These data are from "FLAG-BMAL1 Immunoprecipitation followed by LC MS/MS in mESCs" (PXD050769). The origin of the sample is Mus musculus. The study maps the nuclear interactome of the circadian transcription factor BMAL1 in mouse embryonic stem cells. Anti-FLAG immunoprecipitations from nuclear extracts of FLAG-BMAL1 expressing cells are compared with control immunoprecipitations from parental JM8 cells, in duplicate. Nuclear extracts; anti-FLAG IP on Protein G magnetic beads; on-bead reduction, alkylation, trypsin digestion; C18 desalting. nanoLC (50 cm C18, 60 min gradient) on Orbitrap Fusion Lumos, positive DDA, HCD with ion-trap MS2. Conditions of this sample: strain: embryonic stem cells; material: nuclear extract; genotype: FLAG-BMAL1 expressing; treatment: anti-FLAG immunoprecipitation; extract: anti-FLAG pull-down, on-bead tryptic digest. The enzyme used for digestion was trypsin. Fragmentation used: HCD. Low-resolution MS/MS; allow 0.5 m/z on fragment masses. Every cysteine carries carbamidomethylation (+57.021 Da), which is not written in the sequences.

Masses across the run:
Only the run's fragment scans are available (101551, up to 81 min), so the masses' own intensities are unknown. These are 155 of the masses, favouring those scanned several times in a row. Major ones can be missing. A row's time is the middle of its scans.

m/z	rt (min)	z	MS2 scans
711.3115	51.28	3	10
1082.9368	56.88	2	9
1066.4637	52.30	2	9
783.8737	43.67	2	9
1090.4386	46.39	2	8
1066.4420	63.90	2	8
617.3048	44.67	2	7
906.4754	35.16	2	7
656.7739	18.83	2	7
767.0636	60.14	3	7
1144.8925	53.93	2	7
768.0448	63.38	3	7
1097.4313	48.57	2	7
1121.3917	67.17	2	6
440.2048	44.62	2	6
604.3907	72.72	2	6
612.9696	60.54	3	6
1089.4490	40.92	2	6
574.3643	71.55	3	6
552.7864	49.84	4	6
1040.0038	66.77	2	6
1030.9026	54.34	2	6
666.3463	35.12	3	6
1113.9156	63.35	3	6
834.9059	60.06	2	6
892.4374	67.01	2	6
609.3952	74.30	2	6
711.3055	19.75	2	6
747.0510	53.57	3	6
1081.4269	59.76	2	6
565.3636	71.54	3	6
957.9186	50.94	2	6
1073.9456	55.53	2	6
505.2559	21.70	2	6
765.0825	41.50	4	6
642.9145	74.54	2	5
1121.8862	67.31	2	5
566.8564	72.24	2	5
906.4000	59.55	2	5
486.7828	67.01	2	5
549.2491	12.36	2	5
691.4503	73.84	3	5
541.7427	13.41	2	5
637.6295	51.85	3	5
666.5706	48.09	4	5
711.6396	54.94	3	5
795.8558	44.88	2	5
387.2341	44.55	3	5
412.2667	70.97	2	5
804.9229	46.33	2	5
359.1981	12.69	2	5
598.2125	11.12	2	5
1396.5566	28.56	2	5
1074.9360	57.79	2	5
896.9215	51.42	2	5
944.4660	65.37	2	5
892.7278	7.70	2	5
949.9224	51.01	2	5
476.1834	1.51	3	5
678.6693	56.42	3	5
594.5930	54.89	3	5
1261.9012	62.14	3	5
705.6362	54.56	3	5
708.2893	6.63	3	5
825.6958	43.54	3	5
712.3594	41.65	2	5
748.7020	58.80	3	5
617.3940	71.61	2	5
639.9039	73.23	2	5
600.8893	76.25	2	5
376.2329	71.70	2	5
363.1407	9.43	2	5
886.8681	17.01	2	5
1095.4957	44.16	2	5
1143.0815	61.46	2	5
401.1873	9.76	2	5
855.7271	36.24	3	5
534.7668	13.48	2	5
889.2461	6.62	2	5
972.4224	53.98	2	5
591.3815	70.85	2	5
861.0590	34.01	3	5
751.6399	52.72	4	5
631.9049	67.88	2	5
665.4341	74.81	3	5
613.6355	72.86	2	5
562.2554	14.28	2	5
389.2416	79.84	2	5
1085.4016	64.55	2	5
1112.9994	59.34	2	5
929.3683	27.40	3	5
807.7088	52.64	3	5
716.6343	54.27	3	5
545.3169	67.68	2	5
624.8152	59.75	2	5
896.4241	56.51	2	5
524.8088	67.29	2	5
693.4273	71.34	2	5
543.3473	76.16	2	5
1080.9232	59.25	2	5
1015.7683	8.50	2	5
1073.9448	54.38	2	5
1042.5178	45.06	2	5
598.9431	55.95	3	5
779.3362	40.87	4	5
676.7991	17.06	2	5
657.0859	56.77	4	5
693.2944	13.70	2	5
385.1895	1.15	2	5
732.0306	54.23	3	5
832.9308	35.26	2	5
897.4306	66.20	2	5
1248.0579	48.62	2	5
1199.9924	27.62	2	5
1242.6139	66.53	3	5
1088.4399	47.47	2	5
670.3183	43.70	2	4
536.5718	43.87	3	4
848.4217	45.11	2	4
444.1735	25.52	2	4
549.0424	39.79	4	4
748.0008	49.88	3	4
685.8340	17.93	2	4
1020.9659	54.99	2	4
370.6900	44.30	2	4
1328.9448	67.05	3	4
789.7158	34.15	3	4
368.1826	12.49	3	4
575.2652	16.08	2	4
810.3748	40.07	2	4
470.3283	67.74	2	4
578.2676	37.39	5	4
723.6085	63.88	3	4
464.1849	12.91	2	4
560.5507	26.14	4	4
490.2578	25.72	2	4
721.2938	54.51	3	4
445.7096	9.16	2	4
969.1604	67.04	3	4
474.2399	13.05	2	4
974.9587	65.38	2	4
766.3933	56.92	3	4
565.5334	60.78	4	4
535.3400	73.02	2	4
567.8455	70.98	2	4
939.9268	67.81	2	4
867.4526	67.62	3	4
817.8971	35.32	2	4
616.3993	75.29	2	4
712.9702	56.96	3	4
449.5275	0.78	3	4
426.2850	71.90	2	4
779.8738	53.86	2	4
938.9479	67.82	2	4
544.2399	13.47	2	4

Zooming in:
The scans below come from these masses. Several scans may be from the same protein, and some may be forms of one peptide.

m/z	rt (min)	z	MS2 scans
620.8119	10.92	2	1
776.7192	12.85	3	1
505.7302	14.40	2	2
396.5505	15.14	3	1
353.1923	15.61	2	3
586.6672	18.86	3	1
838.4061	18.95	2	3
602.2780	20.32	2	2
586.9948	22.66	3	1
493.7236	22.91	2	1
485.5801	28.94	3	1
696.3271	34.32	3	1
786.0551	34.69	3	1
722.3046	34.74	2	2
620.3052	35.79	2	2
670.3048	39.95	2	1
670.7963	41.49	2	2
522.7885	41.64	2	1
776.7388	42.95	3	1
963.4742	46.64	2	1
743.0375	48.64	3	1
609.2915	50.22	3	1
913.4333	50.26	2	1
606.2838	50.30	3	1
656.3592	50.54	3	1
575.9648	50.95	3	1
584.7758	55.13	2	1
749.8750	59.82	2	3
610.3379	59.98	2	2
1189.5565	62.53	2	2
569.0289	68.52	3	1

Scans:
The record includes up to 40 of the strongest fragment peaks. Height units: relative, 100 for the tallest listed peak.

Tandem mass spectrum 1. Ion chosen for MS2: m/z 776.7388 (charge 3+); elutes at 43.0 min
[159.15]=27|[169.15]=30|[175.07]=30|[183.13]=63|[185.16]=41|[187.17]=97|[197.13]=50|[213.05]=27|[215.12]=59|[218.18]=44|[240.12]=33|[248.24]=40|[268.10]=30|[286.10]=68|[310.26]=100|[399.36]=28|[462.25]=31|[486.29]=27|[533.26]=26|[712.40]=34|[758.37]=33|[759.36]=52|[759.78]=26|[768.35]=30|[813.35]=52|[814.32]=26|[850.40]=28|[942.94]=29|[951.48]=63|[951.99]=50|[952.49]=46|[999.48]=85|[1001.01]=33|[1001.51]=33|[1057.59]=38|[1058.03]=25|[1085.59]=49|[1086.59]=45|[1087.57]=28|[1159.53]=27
Peak assignments: 218.18 is y2 +AK, 758.37 is y13++, 951.48 is y16++ +EQE, 1001.01 is y17++ +V, 1057.59 is y18++ +L, 215.12 is b2 +LT, 813.35 is b7, 197.13 is b2-H2O, 187.17 is a2, 399.36 is a4, 942.94 is y16-NH3++ or y16-H2O++, 814.32 is b7 M+1
Candidates, best first:
1) LTLVEQEQTQAEQDRVLEAK 90%
From: Kinesin-like protein KIF20B (Kif20b, Q80WE4)

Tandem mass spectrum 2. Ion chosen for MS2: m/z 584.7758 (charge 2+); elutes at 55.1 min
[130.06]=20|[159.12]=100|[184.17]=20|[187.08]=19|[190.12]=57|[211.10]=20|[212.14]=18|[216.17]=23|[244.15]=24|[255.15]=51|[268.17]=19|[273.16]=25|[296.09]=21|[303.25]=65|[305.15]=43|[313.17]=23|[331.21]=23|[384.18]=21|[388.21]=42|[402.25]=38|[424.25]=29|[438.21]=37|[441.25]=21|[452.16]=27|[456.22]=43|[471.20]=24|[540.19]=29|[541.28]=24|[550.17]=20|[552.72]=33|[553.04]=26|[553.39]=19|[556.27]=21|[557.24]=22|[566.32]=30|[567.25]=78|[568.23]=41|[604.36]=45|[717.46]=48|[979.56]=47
Peak assignments: 303.25 is y2 +KR, 604.36 is y4 +WD, 717.46 is y5 +L, 979.56 is y7 +DF, 190.12 is b1 +(ac)-M(ox), 305.15 is b2 +D, 452.16 is b3 +F, 424.25 is a3, 159.12 is Imm-W
Candidates, best first:
1) (ac)-M(ox)DFLWDKR 98%
From: dual-specificity kinase (Clk2, A0ABA7IXA3)

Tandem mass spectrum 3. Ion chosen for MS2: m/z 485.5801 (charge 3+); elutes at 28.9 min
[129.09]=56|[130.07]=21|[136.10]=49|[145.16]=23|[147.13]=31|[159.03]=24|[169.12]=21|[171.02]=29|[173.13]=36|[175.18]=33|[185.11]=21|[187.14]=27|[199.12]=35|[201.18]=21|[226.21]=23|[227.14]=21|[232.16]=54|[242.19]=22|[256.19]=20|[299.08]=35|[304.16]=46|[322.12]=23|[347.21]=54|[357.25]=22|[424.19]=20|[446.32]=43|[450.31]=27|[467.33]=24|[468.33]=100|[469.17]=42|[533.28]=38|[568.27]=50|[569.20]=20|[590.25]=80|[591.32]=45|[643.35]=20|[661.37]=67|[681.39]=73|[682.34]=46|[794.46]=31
Peak assignments: 175.18 is y1 +R, 232.16 is y2 +G, 347.21 is y3 +D, 446.32 is y4 +V, 533.28 is y5 +S, 590.25 is y6 +G, 661.37 is y7 +A, 187.14 is b2 +VS, 568.27 is b5 +DHE, 681.39 is b6 +I, 794.46 is b7 +L, 643.35 is y7-H2O, 169.12 is b2-H2O, 569.20 is b5 M+1
Candidates, best first:
1) VSDHEILAGSVDGR 99%
From: WD repeat domain-containing protein 83 (Wdr83, Q9DAJ4)

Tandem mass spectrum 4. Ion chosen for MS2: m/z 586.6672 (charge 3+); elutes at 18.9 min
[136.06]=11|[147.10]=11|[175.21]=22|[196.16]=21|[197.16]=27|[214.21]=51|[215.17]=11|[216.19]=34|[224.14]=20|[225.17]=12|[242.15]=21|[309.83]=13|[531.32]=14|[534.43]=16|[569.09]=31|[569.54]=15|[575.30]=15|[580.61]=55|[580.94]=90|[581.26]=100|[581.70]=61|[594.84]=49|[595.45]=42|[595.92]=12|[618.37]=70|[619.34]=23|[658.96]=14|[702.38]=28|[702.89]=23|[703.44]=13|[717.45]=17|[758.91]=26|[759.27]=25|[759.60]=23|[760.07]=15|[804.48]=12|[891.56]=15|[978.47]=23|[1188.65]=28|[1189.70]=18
Peak assignments: 175.21 is y1 +R, 531.32 is y4 +NNK, 618.37 is y5 +S, 309.83 is y5++, 717.45 is y6 +V, 804.48 is y7 +S, 891.56 is y8 +S, 978.47 is y9 +S, 1188.65 is y11 +PL, 594.84 is y11++, 658.96 is y12++ +K, 702.38 is y13++ +S, 758.91 is y14++ +I, 242.15 is b2 +QL, 224.14 is b2-H2O, 214.21 is a2, 580.94 is precursor-H2O+++, 619.34 is y5 M+1, 1189.70 is y11 M+1
Candidates, best first:
1) QLISKPLSSSVSNNKR 99%
From: YTH domain-containing protein 1 (Ythdc1, E9Q5K9)

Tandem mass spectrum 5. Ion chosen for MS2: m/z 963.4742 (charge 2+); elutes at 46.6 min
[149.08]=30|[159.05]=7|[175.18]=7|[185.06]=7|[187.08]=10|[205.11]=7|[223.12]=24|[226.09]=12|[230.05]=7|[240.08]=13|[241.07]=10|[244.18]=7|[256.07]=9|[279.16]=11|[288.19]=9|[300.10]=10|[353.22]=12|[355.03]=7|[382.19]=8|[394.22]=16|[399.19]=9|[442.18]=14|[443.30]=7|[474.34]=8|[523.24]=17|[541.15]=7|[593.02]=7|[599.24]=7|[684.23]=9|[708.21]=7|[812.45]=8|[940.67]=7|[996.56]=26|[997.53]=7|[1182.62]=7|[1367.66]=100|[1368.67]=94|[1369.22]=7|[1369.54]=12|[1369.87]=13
Peak assignments: 175.18 is y1 +R, 288.19 is y2 +L, 474.34 is y4 +GE, 812.45 is y7 +PLQ, 996.56 is y9 +PS, 1367.66 is y12 +PCN, 684.23 is y12++, 244.18 is b3 +AAT, 399.19 is y3-H2O, 226.09 is b3-H2O, 355.03 is b4-H2O, 442.18 is b5-H2O, 541.15 is b6-H2O, 997.53 is y9 M+1, 1368.67 is y12 M+1
Candidates, best first:
1) AATESVPCNPSPLQGELR 90%
From: Uncharacterized protein C19orf47 homolog (Q8R3Y5)

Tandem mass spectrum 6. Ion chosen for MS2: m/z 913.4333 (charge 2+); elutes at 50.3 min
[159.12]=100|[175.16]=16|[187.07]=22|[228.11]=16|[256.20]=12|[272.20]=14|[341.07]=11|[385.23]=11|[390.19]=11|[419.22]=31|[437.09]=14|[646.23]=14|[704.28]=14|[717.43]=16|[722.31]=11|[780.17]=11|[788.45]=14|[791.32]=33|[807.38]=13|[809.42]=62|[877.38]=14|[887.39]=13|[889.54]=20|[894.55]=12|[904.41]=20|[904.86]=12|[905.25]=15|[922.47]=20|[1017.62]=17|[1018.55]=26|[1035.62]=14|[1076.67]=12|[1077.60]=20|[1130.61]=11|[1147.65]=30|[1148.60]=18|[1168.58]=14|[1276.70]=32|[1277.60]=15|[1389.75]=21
Peak assignments: 717.43 is y6, 889.54 is y8 +GD, 1018.55 is y9 +E, 1147.65 is y10 +E, 1276.70 is y11 +E, 1389.75 is y12 +L, 788.45 is y13++ +W, 437.09 is b3 +YSW, 1130.61 is y10-NH3, 419.22 is b3-H2O, 1168.58 is a10, 904.41 is precursor-H2O++, 159.12 is Imm-W, 1148.60 is y10 M+1, 1277.60 is y11 M+1
Candidates, best first:
1) YSWLEEEGDSIRVDK 99%
From: A-kinase anchor protein 17B (Akap17b, A2A3V1)

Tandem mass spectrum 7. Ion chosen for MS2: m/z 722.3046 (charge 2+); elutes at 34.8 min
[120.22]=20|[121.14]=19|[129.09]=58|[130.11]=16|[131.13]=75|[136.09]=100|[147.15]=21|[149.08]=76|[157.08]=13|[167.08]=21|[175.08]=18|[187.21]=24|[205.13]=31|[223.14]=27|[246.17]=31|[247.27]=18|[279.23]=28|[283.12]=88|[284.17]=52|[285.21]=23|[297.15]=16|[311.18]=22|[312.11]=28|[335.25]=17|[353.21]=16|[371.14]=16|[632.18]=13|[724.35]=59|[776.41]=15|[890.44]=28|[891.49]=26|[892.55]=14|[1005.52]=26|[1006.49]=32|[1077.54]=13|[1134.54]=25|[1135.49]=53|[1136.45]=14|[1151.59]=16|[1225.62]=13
Peak assignments: none
Candidates, best first: no peptide assigned

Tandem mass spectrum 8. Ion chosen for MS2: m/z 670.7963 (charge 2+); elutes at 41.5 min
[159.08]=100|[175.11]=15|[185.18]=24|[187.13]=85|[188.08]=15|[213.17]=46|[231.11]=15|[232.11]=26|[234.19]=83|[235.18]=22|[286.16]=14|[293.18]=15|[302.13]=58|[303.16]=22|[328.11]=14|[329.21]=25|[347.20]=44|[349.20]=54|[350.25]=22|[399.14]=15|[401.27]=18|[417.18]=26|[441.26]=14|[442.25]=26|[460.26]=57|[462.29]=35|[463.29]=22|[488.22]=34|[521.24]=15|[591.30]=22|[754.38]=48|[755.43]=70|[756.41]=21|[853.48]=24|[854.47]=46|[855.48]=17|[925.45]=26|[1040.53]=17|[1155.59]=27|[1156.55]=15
Peak assignments: 234.19 is y2 +SK, 349.20 is y3 +N(deam), 462.29 is y4 +L, 591.30 is y5 +E, 754.38 is y6 +Y, 853.48 is y7 +V, 187.13 is b2 +DA, 302.13 is b3 +D, 417.18 is b4 +D, 488.22 is b5 +A, 399.14 is b4-H2O, 159.08 is a2
Candidates, best first:
1) DADDAVYELN(deam)SK 98%
From: Serine/arginine-rich splicing factor 6 (Srsf6, Q3TWW8)

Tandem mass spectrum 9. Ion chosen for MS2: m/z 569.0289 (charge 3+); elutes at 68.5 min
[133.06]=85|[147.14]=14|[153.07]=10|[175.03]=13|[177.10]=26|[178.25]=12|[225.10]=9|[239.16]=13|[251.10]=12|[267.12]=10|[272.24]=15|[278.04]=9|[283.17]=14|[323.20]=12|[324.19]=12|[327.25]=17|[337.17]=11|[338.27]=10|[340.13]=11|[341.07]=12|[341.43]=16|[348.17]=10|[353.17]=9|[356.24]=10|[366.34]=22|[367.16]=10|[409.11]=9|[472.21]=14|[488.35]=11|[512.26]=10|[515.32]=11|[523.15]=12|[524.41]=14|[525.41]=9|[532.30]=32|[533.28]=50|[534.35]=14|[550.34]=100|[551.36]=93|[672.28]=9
Peak assignments: none
Candidates, best first: no confident match

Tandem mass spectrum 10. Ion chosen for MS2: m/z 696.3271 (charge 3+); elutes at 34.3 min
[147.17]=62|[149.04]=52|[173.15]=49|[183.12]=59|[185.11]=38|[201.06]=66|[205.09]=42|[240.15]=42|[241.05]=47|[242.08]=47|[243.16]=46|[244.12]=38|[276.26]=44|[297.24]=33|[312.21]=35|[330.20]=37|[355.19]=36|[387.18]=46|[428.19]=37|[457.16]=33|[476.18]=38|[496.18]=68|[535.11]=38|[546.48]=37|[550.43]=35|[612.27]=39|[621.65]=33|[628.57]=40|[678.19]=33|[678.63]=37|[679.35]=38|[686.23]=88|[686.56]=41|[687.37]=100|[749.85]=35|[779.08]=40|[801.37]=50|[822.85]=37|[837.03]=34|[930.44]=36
Peak assignments: 147.17 is y1 +K, 276.26 is y2 +E, 476.18 is y4 +AE, 686.23 is y6 +PL, 801.37 is y7 +D, 930.44 is y8 +E, 822.85 is y14++, 201.06 is b2 +EA, 330.20 is b3 +E, 749.85 is b13++, 173.15 is a2
Candidates, best first:
1) EAELAQKEEEEDPLAEEK 99%
From: U2 small nuclear ribonucleoprotein auxiliary factor 35 kDa subunit-related protein 2 (Zrsr2, Q62377)

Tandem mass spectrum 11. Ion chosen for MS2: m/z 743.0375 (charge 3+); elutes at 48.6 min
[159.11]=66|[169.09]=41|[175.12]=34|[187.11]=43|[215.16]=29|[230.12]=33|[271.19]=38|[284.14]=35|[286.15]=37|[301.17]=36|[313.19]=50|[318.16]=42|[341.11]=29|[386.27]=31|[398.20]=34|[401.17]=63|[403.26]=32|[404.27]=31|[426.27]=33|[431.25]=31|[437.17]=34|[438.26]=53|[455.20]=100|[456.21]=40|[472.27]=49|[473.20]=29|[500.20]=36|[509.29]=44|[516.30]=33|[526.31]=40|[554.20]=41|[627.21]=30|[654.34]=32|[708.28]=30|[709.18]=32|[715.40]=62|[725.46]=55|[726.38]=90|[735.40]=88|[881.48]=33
Peak assignments: 715.40 is y13++, 187.11 is b2 +GE, 341.11 is b4 +GP, 735.40 is b14++, 159.11 is a2
Candidates, best first:
1) GEGPELDVNM(ox)PKADVDISVPK via the M+1 peak 25%
2) GDSGPKGEKGEIGSPGFTGPAGPK 15%
From: AHNAK nucleoprotein (Ahnak, E9Q616), if the peptide is right

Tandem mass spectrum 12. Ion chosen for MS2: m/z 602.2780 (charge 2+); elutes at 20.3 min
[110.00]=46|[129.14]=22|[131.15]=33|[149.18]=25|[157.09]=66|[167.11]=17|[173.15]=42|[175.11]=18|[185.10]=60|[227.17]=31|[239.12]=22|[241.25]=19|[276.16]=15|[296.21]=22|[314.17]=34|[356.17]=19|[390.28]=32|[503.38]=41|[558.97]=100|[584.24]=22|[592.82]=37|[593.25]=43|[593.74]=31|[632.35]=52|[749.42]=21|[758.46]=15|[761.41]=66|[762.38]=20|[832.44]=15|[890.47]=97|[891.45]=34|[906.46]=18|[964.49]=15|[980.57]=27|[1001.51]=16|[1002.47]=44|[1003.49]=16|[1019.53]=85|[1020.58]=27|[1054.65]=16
Peak assignments: 175.11 is y1 +R, 276.16 is y2 +T, 390.28 is y3 +N, 503.38 is y4 +L, 632.35 is y5 +E, 761.41 is y6 +E, 890.47 is y7 +E, 1019.53 is y8 +E, 558.97 is y9++ +P, 185.10 is b2 +SP, 314.17 is b3 +E, 167.11 is b2-H2O, 296.21 is b3-H2O, 157.09 is a2, 1001.51 is y8-H2O or a9, 593.25 is precursor-H2O++, 762.38 is y6 M+1, 891.45 is y7 M+1, 1020.58 is y8 M+1
Candidates, best first:
1) SPEEEELNTR 99%
From: A-kinase anchor protein 17B (Akap17b, A2A3V1)

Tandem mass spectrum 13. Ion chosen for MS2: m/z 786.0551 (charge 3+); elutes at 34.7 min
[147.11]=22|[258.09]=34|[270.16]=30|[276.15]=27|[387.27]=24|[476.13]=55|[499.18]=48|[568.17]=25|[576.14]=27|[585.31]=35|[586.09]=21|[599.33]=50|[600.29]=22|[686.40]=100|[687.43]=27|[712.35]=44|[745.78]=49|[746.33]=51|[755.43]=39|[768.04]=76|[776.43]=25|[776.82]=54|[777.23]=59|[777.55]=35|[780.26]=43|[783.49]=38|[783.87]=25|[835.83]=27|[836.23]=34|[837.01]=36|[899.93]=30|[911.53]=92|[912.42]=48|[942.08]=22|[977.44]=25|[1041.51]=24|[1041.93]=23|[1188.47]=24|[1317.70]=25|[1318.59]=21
Against scan 10, the neutral mass is about 269.18 Da heavier. Shared peaks include that scan's y1, y2, y4 and y6. Moved by the same mass: that scan's b3 to 599.33 (b5 here).
Peak assignments: 147.11 is y1 +K, 276.15 is y2 +E, 476.13 is y4 +AE, 686.40 is y6 +PL, 1188.47 is y10, 1317.70 is y11 +E, 270.16 is b2 +LR, 599.33 is b5 +EAE, 712.35 is b6 +L, 783.49 is b7 +A, 911.53 is b8 +Q, 585.31 is b10++ +KE, 836.23 is b14++, 387.27 is y3-H2O, 576.14 is b10-H2O++ or b10-NH3++, 780.26 is precursor-H2O+++, 600.29 is b5 M+1, 687.43 is y6 M+1, 912.42 is b8 M+1, 1318.59 is y11 M+1
Candidates, best first:
1) LREAELAQKEEEEDPLAEEK 99%
From: U2 small nuclear ribonucleoprotein auxiliary factor 35 kDa subunit-related protein 2 (Zrsr2, Q62377)

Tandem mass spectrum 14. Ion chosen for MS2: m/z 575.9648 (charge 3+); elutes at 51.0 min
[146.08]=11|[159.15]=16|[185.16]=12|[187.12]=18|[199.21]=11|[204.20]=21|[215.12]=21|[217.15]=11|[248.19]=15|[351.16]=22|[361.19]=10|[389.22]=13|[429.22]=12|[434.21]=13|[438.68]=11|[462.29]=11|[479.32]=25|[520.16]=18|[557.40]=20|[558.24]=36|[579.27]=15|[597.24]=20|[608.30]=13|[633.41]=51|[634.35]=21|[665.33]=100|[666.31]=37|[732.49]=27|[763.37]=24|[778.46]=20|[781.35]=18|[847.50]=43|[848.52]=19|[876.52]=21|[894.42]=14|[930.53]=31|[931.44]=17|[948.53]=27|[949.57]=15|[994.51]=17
Peak assignments: 204.20 is y2 +GK, 351.16 is y3 +F, 479.32 is y5 +GA, 608.30 is y6 +E, 665.33 is y7 +G, 778.46 is y8 +L, 994.51 is y10 +DT, 520.16 is b4, 633.41 is b5 +I, 732.49 is b6 +V, 847.50 is b7 +D, 948.53 is b8 +T, 187.12 is y2-NH3, 462.29 is y5-NH3, 930.53 is b8-H2O, 634.35 is b5 M+1, 666.31 is y7 M+1, 848.52 is b7 M+1, 931.44 is b8-H2O M+1, 949.57 is b8 M+1
Candidates, best first:
1) ARYEIVDTLGEGAFGK 99%
From: Dual specificity protein kinase CLK1 (Clk1, P22518) (or a close relative)

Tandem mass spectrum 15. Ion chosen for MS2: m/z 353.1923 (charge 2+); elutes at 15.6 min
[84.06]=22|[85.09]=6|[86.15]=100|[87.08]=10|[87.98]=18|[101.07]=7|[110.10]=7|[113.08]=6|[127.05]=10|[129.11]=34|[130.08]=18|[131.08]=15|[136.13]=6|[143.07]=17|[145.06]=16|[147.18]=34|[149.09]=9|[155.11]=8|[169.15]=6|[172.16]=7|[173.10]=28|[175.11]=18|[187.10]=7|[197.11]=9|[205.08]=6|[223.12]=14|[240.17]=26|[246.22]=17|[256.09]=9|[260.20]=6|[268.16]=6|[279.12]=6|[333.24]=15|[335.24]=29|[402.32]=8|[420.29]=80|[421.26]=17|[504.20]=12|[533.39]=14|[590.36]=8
Peak assignments: 147.18 is y1 +K, 246.22 is y2 +V, 333.24 is y3 +S, 420.29 is y4 +S, 533.39 is y5 +I, 590.36 is y6 +G, 173.10 is b2 +DG, 129.11 is y1-H2O, 402.32 is y4-H2O, 155.11 is b2-H2O, 268.16 is b3-H2O, 87.98 is a1, 145.06 is a2, 86.15 is Imm-L/I, 421.26 is y4 M+1
Candidates, best first:
1) DGISSVK 99%
From: WD repeat domain-containing protein 83 (Wdr83, Q9DAJ4) (or a close relative)

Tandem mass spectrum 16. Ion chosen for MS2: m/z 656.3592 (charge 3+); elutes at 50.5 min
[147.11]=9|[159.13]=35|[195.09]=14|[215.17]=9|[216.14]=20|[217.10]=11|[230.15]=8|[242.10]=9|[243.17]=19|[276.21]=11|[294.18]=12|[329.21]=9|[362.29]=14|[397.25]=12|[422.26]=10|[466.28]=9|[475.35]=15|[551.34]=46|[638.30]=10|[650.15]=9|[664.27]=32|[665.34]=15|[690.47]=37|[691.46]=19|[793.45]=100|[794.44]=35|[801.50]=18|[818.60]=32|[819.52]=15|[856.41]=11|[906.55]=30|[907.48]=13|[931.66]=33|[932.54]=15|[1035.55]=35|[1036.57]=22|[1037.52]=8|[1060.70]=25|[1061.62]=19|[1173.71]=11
Peak assignments: 147.11 is y1 +K, 362.29 is y3 +SK, 475.35 is y4 +L, 690.47 is y6 +SQ, 818.60 is y7 +Q, 931.66 is y8 +L, 466.28 is y8++, 1060.70 is y9 +E, 1173.71 is y10 +I, 195.09 is b2 +HG, 294.18 is b3 +V, 422.26 is b4 +Q, 551.34 is b5 +E, 664.27 is b6 +L, 793.45 is b7 +E, 397.25 is b7++, 906.55 is b8 +I, 1035.55 is b9 +E, 801.50 is y7-NH3, 276.21 is b3-H2O or b5++, 650.15 is precursor-H2O+++, 665.34 is b6 M+1, 691.46 is y6 M+1, 794.44 is b7 M+1, 819.52 is y7 M+1, 907.48 is b8 M+1, 932.54 is y8 M+1, 1036.57 is b9 M+1, 1061.62 is y9 M+1
Candidates, best first:
1) HGVQELEIELQSQLSKK via the M+1 peak 90%
From: Keratin, type I cytoskeletal 9 (KRT9, P35527, Homo sapiens) (or a close relative), a common contaminant

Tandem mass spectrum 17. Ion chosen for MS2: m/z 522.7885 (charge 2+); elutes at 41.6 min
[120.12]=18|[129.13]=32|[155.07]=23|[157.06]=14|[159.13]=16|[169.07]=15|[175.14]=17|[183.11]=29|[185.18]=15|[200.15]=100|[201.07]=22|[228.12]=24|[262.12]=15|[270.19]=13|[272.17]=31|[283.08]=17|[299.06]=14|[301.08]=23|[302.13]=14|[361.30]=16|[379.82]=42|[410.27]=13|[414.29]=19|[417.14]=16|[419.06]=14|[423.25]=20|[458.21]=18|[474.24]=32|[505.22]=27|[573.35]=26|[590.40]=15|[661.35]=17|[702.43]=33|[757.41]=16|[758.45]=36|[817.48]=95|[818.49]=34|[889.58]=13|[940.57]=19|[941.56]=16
Peak assignments: 175.14 is y1 +R, 262.12 is y2 +S, 361.30 is y3 +V, 474.24 is y4 +L, 573.35 is y5 +V, 702.43 is y6 +E, 817.48 is y7 +D, 228.12 is b2 +NL, 157.06 is y1-H2O, 200.15 is a2, 818.49 is y7 M+1
Candidates, best first:
1) NLDEVLVSR 99%
From: Zinc finger protein 600 (Zfp600, A2A7V0)

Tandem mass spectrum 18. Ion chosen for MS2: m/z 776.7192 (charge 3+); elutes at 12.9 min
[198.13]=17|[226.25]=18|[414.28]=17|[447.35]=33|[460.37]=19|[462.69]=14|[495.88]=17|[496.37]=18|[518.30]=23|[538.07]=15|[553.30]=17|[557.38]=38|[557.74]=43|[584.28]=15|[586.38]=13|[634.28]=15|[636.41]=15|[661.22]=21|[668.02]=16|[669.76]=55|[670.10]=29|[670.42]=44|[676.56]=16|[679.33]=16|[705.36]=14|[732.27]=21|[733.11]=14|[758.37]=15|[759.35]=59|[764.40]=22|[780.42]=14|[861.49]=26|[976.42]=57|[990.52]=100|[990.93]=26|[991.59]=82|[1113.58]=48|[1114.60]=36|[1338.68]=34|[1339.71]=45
Peak assignments: 679.33 is y5, 496.37 is y9++, 668.02 is y12++ +QNT, 976.42 is y18++, 661.22 is y5-H2O, 758.37 is y6-H2O, 759.35 is y6-NH3, 586.38 is b6-H2O, 732.27 is b14++ or y13++
Candidates, best first:
1) WSTTAGFLKQNTAGSPKTCDR via the M+2 peak 35%
From: Partitioning defective 3 homolog (Pard3, Q99NH2), if the peptide is right

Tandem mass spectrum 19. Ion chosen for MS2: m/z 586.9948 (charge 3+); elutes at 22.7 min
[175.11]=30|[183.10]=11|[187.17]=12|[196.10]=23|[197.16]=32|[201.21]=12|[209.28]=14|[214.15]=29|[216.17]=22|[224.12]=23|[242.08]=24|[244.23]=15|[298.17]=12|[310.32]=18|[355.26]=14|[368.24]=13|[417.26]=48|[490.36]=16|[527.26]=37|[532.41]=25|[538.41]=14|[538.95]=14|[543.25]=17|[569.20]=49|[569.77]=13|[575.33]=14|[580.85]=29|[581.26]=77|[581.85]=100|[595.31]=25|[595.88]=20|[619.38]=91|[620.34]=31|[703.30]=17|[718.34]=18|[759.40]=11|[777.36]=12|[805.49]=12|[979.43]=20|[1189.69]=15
Relative to scan 4, the neutral mass is about 0.98 Da heavier. The peaks in common include scan 4's b2, y1, y5++, y11++ and y14++.
Peak assignments: 175.11 is y1 +R, 417.26 is y3 +NK, 209.28 is y3++, 532.41 is y4 +N(deam), 619.38 is y5 +S, 310.32 is y5++, 718.34 is y6 +V, 805.49 is y7 +S, 298.17 is y8+++ +S, 979.43 is y9 +S, 490.36 is y9++, 1189.69 is y11 +PL, 595.31 is y11++, 703.30 is y13++ +SK, 759.40 is y14++ +I, 242.08 is b2 +QL, 355.26 is b3 +I, 224.12 is b2-H2O, 214.15 is a2, 581.26 is precursor-H2O+++, 620.34 is y5 M+1
Candidates, best first:
1) QLISKPLSSSVSN(deam)NKR 95%
From: YTH domain-containing protein 1 (Ythdc1, E9Q5K9)

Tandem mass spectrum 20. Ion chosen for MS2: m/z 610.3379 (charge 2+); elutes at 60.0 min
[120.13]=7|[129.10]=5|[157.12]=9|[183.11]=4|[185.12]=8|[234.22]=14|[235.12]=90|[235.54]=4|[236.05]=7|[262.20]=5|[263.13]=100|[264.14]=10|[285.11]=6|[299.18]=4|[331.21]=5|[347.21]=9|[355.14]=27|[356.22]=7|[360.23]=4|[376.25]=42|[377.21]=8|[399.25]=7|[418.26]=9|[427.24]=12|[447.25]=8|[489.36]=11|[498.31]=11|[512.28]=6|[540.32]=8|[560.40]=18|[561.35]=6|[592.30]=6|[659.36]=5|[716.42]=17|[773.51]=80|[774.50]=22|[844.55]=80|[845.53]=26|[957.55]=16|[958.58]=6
Peak assignments: 234.22 is y2 +SK, 347.21 is y3 +I, 418.26 is y4 +A, 489.36 is y5 +A, 560.40 is y6 +A, 659.36 is y7 +V, 716.42 is y8 +G, 773.51 is y9 +G, 844.55 is y10 +A, 957.55 is y11 +L, 263.13 is b2 +DF, 376.25 is b3 +L, 447.25 is b4 +A, 561.35 is b6 +GG, 129.10 is y1-H2O, 235.12 is a2, 120.13 is Imm-F, 377.21 is b3 M+1, 774.50 is y9 M+1, 845.53 is y10 M+1
Candidates, best first:
1) DFLAGGVAAAISK 99%
From: ADP/ATP translocase 2 (Slc25a5, P51881)

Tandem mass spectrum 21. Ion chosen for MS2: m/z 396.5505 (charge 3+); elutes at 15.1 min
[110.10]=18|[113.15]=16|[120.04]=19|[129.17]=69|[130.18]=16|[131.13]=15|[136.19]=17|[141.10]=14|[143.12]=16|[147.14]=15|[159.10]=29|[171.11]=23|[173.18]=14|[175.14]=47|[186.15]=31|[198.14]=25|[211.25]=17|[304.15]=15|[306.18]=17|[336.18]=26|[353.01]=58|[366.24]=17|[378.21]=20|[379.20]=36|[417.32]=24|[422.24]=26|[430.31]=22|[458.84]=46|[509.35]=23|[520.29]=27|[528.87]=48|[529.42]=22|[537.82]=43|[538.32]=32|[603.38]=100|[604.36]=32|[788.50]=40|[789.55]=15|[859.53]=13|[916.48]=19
Peak assignments: 175.14 is y1 +R, 304.15 is y2 +E, 417.32 is y3 +L, 603.38 is y5 +GE, 366.24 is y6++ +K, 788.50 is y7 +G, 859.53 is y8 +A, 430.31 is y8++, 916.48 is y9 +G, 458.84 is y9++, 509.35 is y10++ +T, 537.82 is y11++ +G, 171.11 is b2 +LG, 143.12 is a2, 604.36 is y5 M+1, 789.55 is y7 M+1
Candidates, best first:
1) LGTGAGKGELER 99%
From: Serine/arginine-rich splicing factor 7 (Srsf7, Q8BL97)

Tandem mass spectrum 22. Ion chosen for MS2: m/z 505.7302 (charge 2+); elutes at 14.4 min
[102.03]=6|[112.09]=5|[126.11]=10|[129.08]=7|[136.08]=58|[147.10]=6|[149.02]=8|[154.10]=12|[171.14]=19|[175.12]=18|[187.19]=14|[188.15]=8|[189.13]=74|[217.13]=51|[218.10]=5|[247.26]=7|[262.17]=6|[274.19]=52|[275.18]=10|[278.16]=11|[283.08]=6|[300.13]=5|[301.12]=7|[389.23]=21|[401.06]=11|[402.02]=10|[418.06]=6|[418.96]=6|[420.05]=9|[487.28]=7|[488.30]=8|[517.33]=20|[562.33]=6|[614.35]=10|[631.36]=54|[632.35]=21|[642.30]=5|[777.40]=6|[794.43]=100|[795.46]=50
Peak assignments: 175.12 is y1 +R, 274.19 is y2 +V, 389.23 is y3 +D, 517.33 is y4 +Q, 631.36 is y5 +N, 794.43 is y6 +Y, 217.13 is b2 +SE, 614.35 is y5-NH3, 777.40 is y6-NH3, 189.13 is a2, 136.08 is Imm-Y, 632.35 is y5 M+1, 795.46 is y6 M+1
Candidates, best first:
1) SEYNQDVR 99%
From: A-kinase anchor protein 17B (Akap17b, A2A3V1)

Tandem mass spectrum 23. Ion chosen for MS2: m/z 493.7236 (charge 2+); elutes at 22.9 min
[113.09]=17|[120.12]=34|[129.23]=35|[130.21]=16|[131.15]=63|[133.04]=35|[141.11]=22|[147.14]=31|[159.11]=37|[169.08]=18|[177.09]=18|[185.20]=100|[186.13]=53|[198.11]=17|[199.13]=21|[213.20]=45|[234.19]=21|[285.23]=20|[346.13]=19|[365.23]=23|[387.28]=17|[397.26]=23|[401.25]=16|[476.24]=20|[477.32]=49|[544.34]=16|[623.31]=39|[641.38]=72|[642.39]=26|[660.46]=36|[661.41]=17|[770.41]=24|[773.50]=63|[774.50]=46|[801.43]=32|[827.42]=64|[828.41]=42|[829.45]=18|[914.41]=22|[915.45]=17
Peak assignments: 147.14 is y1 +K, 234.19 is y2 +S, 397.26 is y3 +Y, 544.34 is y4 +F, 641.38 is y5 +P, 801.43 is y6 +C, 401.25 is y6++, 915.45 is y7 +N, 346.13 is b3 +ANC, 129.23 is y1-H2O, 169.08 is b2-NH3, 120.12 is Imm-F, 642.39 is y5 M+1
Candidates, best first:
1) ANCPFYSK 99%
From: U2 small nuclear ribonucleoprotein auxiliary factor 35 kDa subunit-related protein 2 (Zrsr2, Q62377)

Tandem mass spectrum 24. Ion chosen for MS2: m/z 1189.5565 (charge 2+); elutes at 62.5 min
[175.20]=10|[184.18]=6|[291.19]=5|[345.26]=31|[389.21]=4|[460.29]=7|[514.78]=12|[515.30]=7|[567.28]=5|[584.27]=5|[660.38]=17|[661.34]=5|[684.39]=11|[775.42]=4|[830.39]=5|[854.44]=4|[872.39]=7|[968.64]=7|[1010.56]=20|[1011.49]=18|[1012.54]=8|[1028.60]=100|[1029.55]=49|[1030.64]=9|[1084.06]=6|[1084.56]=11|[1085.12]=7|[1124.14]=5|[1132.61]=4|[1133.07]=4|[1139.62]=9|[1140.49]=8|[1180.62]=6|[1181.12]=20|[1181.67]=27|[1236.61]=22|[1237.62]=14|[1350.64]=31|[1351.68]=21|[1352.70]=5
Peak assignments: 175.20 is y1 +R, 345.26 is y3 +AV, 460.29 is y4 +D, 660.38 is y6 +AE, 775.42 is y7 +D, 1028.60 is y9 +PR, 1084.06 is y19++, 1132.61 is y20++ +P, 584.27 is b6, 830.39 is b8 +FV, 1350.64 is b12, 1010.56 is y9-H2O, 291.19 is b3-H2O, 567.28 is b6-NH3, 184.18 is a2, 1180.62 is precursor-H2O++, 661.34 is y6 M+1, 1029.55 is y9 M+1, 1351.68 is b12 M+1
Candidates, best first:
1) NPPGFAFVEFEDPRDAEDAVR 99%
From: Serine/arginine-rich splicing factor 7 (Srsf7, Q8BL97)

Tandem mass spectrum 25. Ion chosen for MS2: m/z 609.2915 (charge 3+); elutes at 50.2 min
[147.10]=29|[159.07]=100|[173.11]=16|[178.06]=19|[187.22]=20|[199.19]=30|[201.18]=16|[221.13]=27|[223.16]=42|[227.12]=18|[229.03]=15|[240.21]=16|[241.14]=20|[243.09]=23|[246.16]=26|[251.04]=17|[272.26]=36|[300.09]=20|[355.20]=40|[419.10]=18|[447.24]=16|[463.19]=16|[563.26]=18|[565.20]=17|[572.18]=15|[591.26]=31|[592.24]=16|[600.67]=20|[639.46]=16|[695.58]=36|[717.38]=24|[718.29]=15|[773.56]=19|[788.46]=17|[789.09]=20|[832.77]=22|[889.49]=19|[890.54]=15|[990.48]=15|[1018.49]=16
The same neutral mass as scan 6, at another charge and at about the same time. Recurring here: scan 6's y6, y8, y9 and y13++.
Peak assignments: 147.10 is y1 +K, 717.38 is y6, 889.49 is y8 +GD, 1018.49 is y9 +E, 695.58 is y12++ +LEE, 788.46 is y13++ +W, 251.04 is b2 +YS, 419.10 is b3-H2O, 223.16 is a2, 159.07 is Imm-W
Candidates, best first:
1) YSWLEEEGDSIRVDK 99%
From: A-kinase anchor protein 17B (Akap17b, A2A3V1)

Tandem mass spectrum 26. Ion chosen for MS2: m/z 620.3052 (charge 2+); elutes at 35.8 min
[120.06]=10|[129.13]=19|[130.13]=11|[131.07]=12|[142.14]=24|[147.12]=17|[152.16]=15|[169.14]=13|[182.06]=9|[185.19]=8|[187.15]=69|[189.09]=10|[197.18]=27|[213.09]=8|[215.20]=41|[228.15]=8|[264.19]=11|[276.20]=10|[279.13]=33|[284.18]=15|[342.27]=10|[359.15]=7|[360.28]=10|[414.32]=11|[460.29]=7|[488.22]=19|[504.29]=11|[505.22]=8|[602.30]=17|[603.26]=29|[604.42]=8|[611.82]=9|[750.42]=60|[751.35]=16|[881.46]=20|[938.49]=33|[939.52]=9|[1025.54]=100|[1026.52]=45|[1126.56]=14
Peak assignments: 147.12 is y1 +K, 360.28 is y3 +NV, 488.22 is y4 +Q, 603.26 is y5 +D, 750.42 is y6 +F, 881.46 is y7 +M, 938.49 is y8 +G, 1025.54 is y9 +S, 1126.56 is y10 +T, 215.20 is b2 +LT, 359.15 is b4 +SG, 129.13 is y1-H2O, 228.15 is y2-H2O, 342.27 is y3-H2O, 504.29 is y9-H2O++, 197.18 is b2-H2O, 284.18 is b3-H2O, 187.15 is a2, 120.06 is Imm-F, 604.42 is y5 M+1, 751.35 is y6 M+1, 939.52 is y8 M+1, 1026.52 is y9 M+1
Candidates, best first:
1) LTSGMFDQNVK 99%
From: A-kinase anchor protein 17B (Akap17b, A2A3V1)

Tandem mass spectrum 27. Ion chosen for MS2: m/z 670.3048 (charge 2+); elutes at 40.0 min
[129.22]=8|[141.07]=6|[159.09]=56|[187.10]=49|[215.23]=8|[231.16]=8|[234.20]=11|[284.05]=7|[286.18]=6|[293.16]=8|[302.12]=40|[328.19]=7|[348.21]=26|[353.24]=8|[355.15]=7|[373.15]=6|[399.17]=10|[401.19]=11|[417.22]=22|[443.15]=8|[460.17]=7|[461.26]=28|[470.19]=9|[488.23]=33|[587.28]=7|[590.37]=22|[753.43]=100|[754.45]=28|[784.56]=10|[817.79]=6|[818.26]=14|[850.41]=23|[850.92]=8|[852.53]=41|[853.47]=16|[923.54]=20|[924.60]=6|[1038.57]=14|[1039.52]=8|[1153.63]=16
Relative to scan 8, the neutral mass is about 0.98 Da lighter. Recurring here: that scan's b2, b3, b4, b5 and y2.
Peak assignments: 234.20 is y2 +SK, 348.21 is y3 +N, 461.26 is y4 +L, 590.37 is y5 +E, 753.43 is y6 +Y, 852.53 is y7 +V, 923.54 is y8 +A, 1038.57 is y9 +D, 1153.63 is y10 +D, 187.10 is b2 +DA, 302.12 is b3 +D, 417.22 is b4 +D, 488.23 is b5 +A, 587.28 is b6 +V, 129.22 is y1-H2O, 284.05 is b3-H2O, 399.17 is b4-H2O, 470.19 is b5-H2O, 159.09 is a2, 460.17 is a5, 754.45 is y6 M+1, 853.47 is y7 M+1, 924.60 is y8 M+1, 1039.52 is y9 M+1
Candidates, best first:
1) DADDAVYELNSK 99%
From: Serine/arginine-rich splicing factor 6 (Srsf6, Q3TWW8)

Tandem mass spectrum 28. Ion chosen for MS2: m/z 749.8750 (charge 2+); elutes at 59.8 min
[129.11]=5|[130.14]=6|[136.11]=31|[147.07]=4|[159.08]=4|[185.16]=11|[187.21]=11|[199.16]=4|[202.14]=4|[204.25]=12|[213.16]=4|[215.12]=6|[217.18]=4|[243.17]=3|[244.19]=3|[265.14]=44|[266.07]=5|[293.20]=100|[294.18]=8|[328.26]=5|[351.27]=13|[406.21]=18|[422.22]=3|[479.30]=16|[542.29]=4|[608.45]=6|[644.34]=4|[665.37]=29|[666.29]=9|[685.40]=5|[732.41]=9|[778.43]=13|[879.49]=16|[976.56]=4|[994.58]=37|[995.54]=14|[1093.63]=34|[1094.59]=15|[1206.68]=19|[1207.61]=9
Compared with scan 14, the neutral mass is about 227.14 Da lighter. The peaks in common include that scan's y2, y3, y5, y6, y7, y8 and y10. Moved by the same mass: that scan's b4 to 293.20 (b2 here), b5 to 406.21 (b3 here).
Peak assignments: 147.07 is y1 +K, 204.25 is y2 +G, 351.27 is y3 +F, 422.22 is y4 +A, 479.30 is y5 +G, 608.45 is y6 +E, 665.37 is y7 +G, 778.43 is y8 +L, 879.49 is y9 +T, 994.58 is y10 +D, 1093.63 is y11 +V, 1206.68 is y12 +I, 293.20 is b2 +YE, 406.21 is b3 +I, 129.11 is y1-H2O, 130.14 is y1-NH3, 187.21 is y2-NH3, 976.56 is y10-H2O, 265.14 is a2, 666.29 is y7 M+1, 995.54 is y10 M+1, 1094.59 is y11 M+1, 1207.61 is y12 M+1
Candidates, best first:
1) YEIVDTLGEGAFGK 99%
From: Dual specificity protein kinase CLK1 (Clk1, P22518) (or a close relative)

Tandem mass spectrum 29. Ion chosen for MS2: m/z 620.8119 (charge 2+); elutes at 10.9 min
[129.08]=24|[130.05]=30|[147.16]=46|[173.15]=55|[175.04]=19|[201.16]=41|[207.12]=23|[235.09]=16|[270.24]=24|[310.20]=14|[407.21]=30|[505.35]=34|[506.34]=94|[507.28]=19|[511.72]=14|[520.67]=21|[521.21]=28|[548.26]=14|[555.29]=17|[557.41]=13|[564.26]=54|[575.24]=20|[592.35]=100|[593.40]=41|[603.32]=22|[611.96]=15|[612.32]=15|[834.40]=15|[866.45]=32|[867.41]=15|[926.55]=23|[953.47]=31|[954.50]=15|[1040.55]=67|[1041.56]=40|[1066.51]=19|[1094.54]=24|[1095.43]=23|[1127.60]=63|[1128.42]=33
Peak assignments: 147.16 is y1 +K, 310.20 is y2 +Y, 407.21 is y3 +P, 866.45 is y7, 953.47 is y8 +S, 1040.55 is y9 +S, 520.67 is y9++, 1127.60 is y10 +S, 564.26 is y10++, 201.16 is b2 +LS, 834.40 is b8, 1094.54 is b10 +PY, 129.08 is y1-H2O, 555.29 is y10-H2O++, 270.24 is b3-H2O, 173.15 is a2, 1066.51 is a10, 611.96 is precursor-H2O++, 867.41 is y7 M+1, 954.50 is y8 M+1, 1041.56 is y9 M+1, 1128.42 is y10 M+1
Candidates, best first:
1) LSSSSSREPYK 99%
From: YTH domain-containing protein 1 (Ythdc1, E9Q5K9)

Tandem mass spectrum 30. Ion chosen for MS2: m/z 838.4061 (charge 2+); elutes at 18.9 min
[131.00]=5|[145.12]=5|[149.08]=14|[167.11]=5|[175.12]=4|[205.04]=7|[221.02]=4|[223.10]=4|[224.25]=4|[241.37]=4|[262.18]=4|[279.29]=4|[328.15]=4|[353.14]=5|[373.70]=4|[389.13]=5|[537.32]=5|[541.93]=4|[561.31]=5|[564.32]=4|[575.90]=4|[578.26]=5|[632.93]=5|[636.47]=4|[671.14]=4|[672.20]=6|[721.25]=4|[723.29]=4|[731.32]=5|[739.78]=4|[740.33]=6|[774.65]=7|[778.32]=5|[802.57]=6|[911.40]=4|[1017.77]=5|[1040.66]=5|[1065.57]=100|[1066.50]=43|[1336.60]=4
Peak assignments: none
Candidates, best first: no peptide assigned

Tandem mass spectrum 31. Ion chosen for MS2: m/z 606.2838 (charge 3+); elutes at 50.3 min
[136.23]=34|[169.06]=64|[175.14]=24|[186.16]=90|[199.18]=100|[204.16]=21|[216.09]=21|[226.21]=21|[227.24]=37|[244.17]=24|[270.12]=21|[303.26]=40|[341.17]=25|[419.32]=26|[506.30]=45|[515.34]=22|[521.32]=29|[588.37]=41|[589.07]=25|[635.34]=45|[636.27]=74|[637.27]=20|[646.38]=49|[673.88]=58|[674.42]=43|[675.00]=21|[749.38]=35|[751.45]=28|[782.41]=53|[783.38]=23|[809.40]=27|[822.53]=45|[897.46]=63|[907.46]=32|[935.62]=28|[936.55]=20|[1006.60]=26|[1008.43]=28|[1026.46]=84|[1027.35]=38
Peak assignments: 175.14 is y1 +R, 521.32 is y3 +CW, 636.27 is y4 +D, 749.38 is y5 +L, 907.46 is y7 +GT, 1008.43 is y8 +T, 186.16 is b2 +KG, 515.34 is b5 +TDI, 646.38 is b6 +M, 809.40 is b7 +Y, 270.12 is b3-NH3, 136.23 is Imm-Y, 637.27 is y4 M+1
Candidates, best first:
1) KGTDIMYTGTLDCWR 98%
From: ADP/ATP translocase 2 (Slc25a5, P51881)

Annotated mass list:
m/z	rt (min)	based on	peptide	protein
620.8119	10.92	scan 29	LSSSSSREPYK	Ythdc1
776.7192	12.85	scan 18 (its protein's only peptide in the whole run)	WSTTAGFLKQNTAGSPKTCDR via the M+2 peak (only a guess)	Pard3, if the peptide is right (rests on one peptide)
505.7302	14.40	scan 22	SEYNQDVR	Akap17b
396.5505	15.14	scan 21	LGTGAGKGELER	Srsf7
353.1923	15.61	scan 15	DGISSVK	Wdr83 (or a close relative)
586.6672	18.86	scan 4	QLISKPLSSSVSNNKR	Ythdc1
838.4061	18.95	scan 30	unlabelled	-
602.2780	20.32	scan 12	SPEEEELNTR	Akap17b
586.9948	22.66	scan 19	QLISKPLSSSVSN(deam)NKR	Ythdc1
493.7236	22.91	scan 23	ANCPFYSK	Zrsr2
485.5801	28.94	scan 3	VSDHEILAGSVDGR	Wdr83
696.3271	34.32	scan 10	EAELAQKEEEEDPLAEEK	Zrsr2
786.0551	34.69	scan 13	LREAELAQKEEEEDPLAEEK	Zrsr2
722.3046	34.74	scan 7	unlabelled	-
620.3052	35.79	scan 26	LTSGMFDQNVK	Akap17b
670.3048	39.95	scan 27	DADDAVYELNSK	Srsf6
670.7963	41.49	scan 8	DADDAVYELN(deam)SK	Srsf6
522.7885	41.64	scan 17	NLDEVLVSR	Zfp600
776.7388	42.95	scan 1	LTLVEQEQTQAEQDRVLEAK	Kif20b
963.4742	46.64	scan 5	AATESVPCNPSPLQGELR	Uncharacterized protein C19orf47 homolog (Q8R3Y5)
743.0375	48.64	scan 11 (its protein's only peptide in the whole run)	GEGPELDVNM(ox)PKADVDISVPK via the M+1 peak (only a guess)	Ahnak, if the peptide is right (rests on one peptide)
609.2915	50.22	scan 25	YSWLEEEGDSIRVDK	Akap17b
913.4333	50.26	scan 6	YSWLEEEGDSIRVDK	Akap17b
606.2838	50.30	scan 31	KGTDIMYTGTLDCWR	Slc25a5
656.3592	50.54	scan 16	HGVQELEIELQSQLSKK via the M+1 peak	KRT9 of Homo sapiens (or a close relative), a contaminant
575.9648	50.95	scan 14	ARYEIVDTLGEGAFGK	Clk1 (or a close relative)
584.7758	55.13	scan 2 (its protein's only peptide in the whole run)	(ac)-M(ox)DFLWDKR	Clk2 (rests on one peptide)
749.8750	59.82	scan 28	YEIVDTLGEGAFGK	Clk1 (or a close relative)
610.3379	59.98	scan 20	DFLAGGVAAAISK	Slc25a5
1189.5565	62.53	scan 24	NPPGFAFVEFEDPRDAEDAVR	Srsf7
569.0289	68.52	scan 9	unlabelled	-

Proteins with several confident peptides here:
- Scans 3 and 15: 2 peptides of WD repeat domain-containing protein 83 (Wdr83, Q9DAJ4). These scans cover residues 154-174 of its 315 residues. 1 of the peptides could also come from a close relative.
- Scans 4, 19 and 29: 2 peptides of YTH domain-containing protein 1 (Ythdc1, E9Q5K9). These scans cover residues 68-83 and 117-127 of its 736 residues.
- Scans 6, 12, 22, 25 and 26: 4 peptides of A-kinase anchor protein 17B (Akap17b, A2A3V1). These scans cover residues 423-432, 809-823, 862-872 and 904-911 of its 959 residues.
- Scans 10, 13 and 23: 3 peptides of U2 small nuclear ribonucleoprotein auxiliary factor 35 kDa subunit-related protein 2 (Zrsr2, Q62377). These scans cover residues 41-60 and 174-181 of its 462 residues.
- Scans 14 and 28: 2 peptides of Dual specificity protein kinase CLK1 (Clk1, P22518). These scans cover residues 158-173 of its 483 residues. Each could also come from a close relative.
- Scans 20 and 31: 2 peptides of ADP/ATP translocase 2 (Slc25a5, P51881). These scans cover residues 11-23 and 245-259 of its 298 residues.
- Scans 21 and 24: 2 peptides of Serine/arginine-rich splicing factor 7 (Srsf7, Q8BL97). These scans cover residues 47-58 and 74-94 of its 267 residues.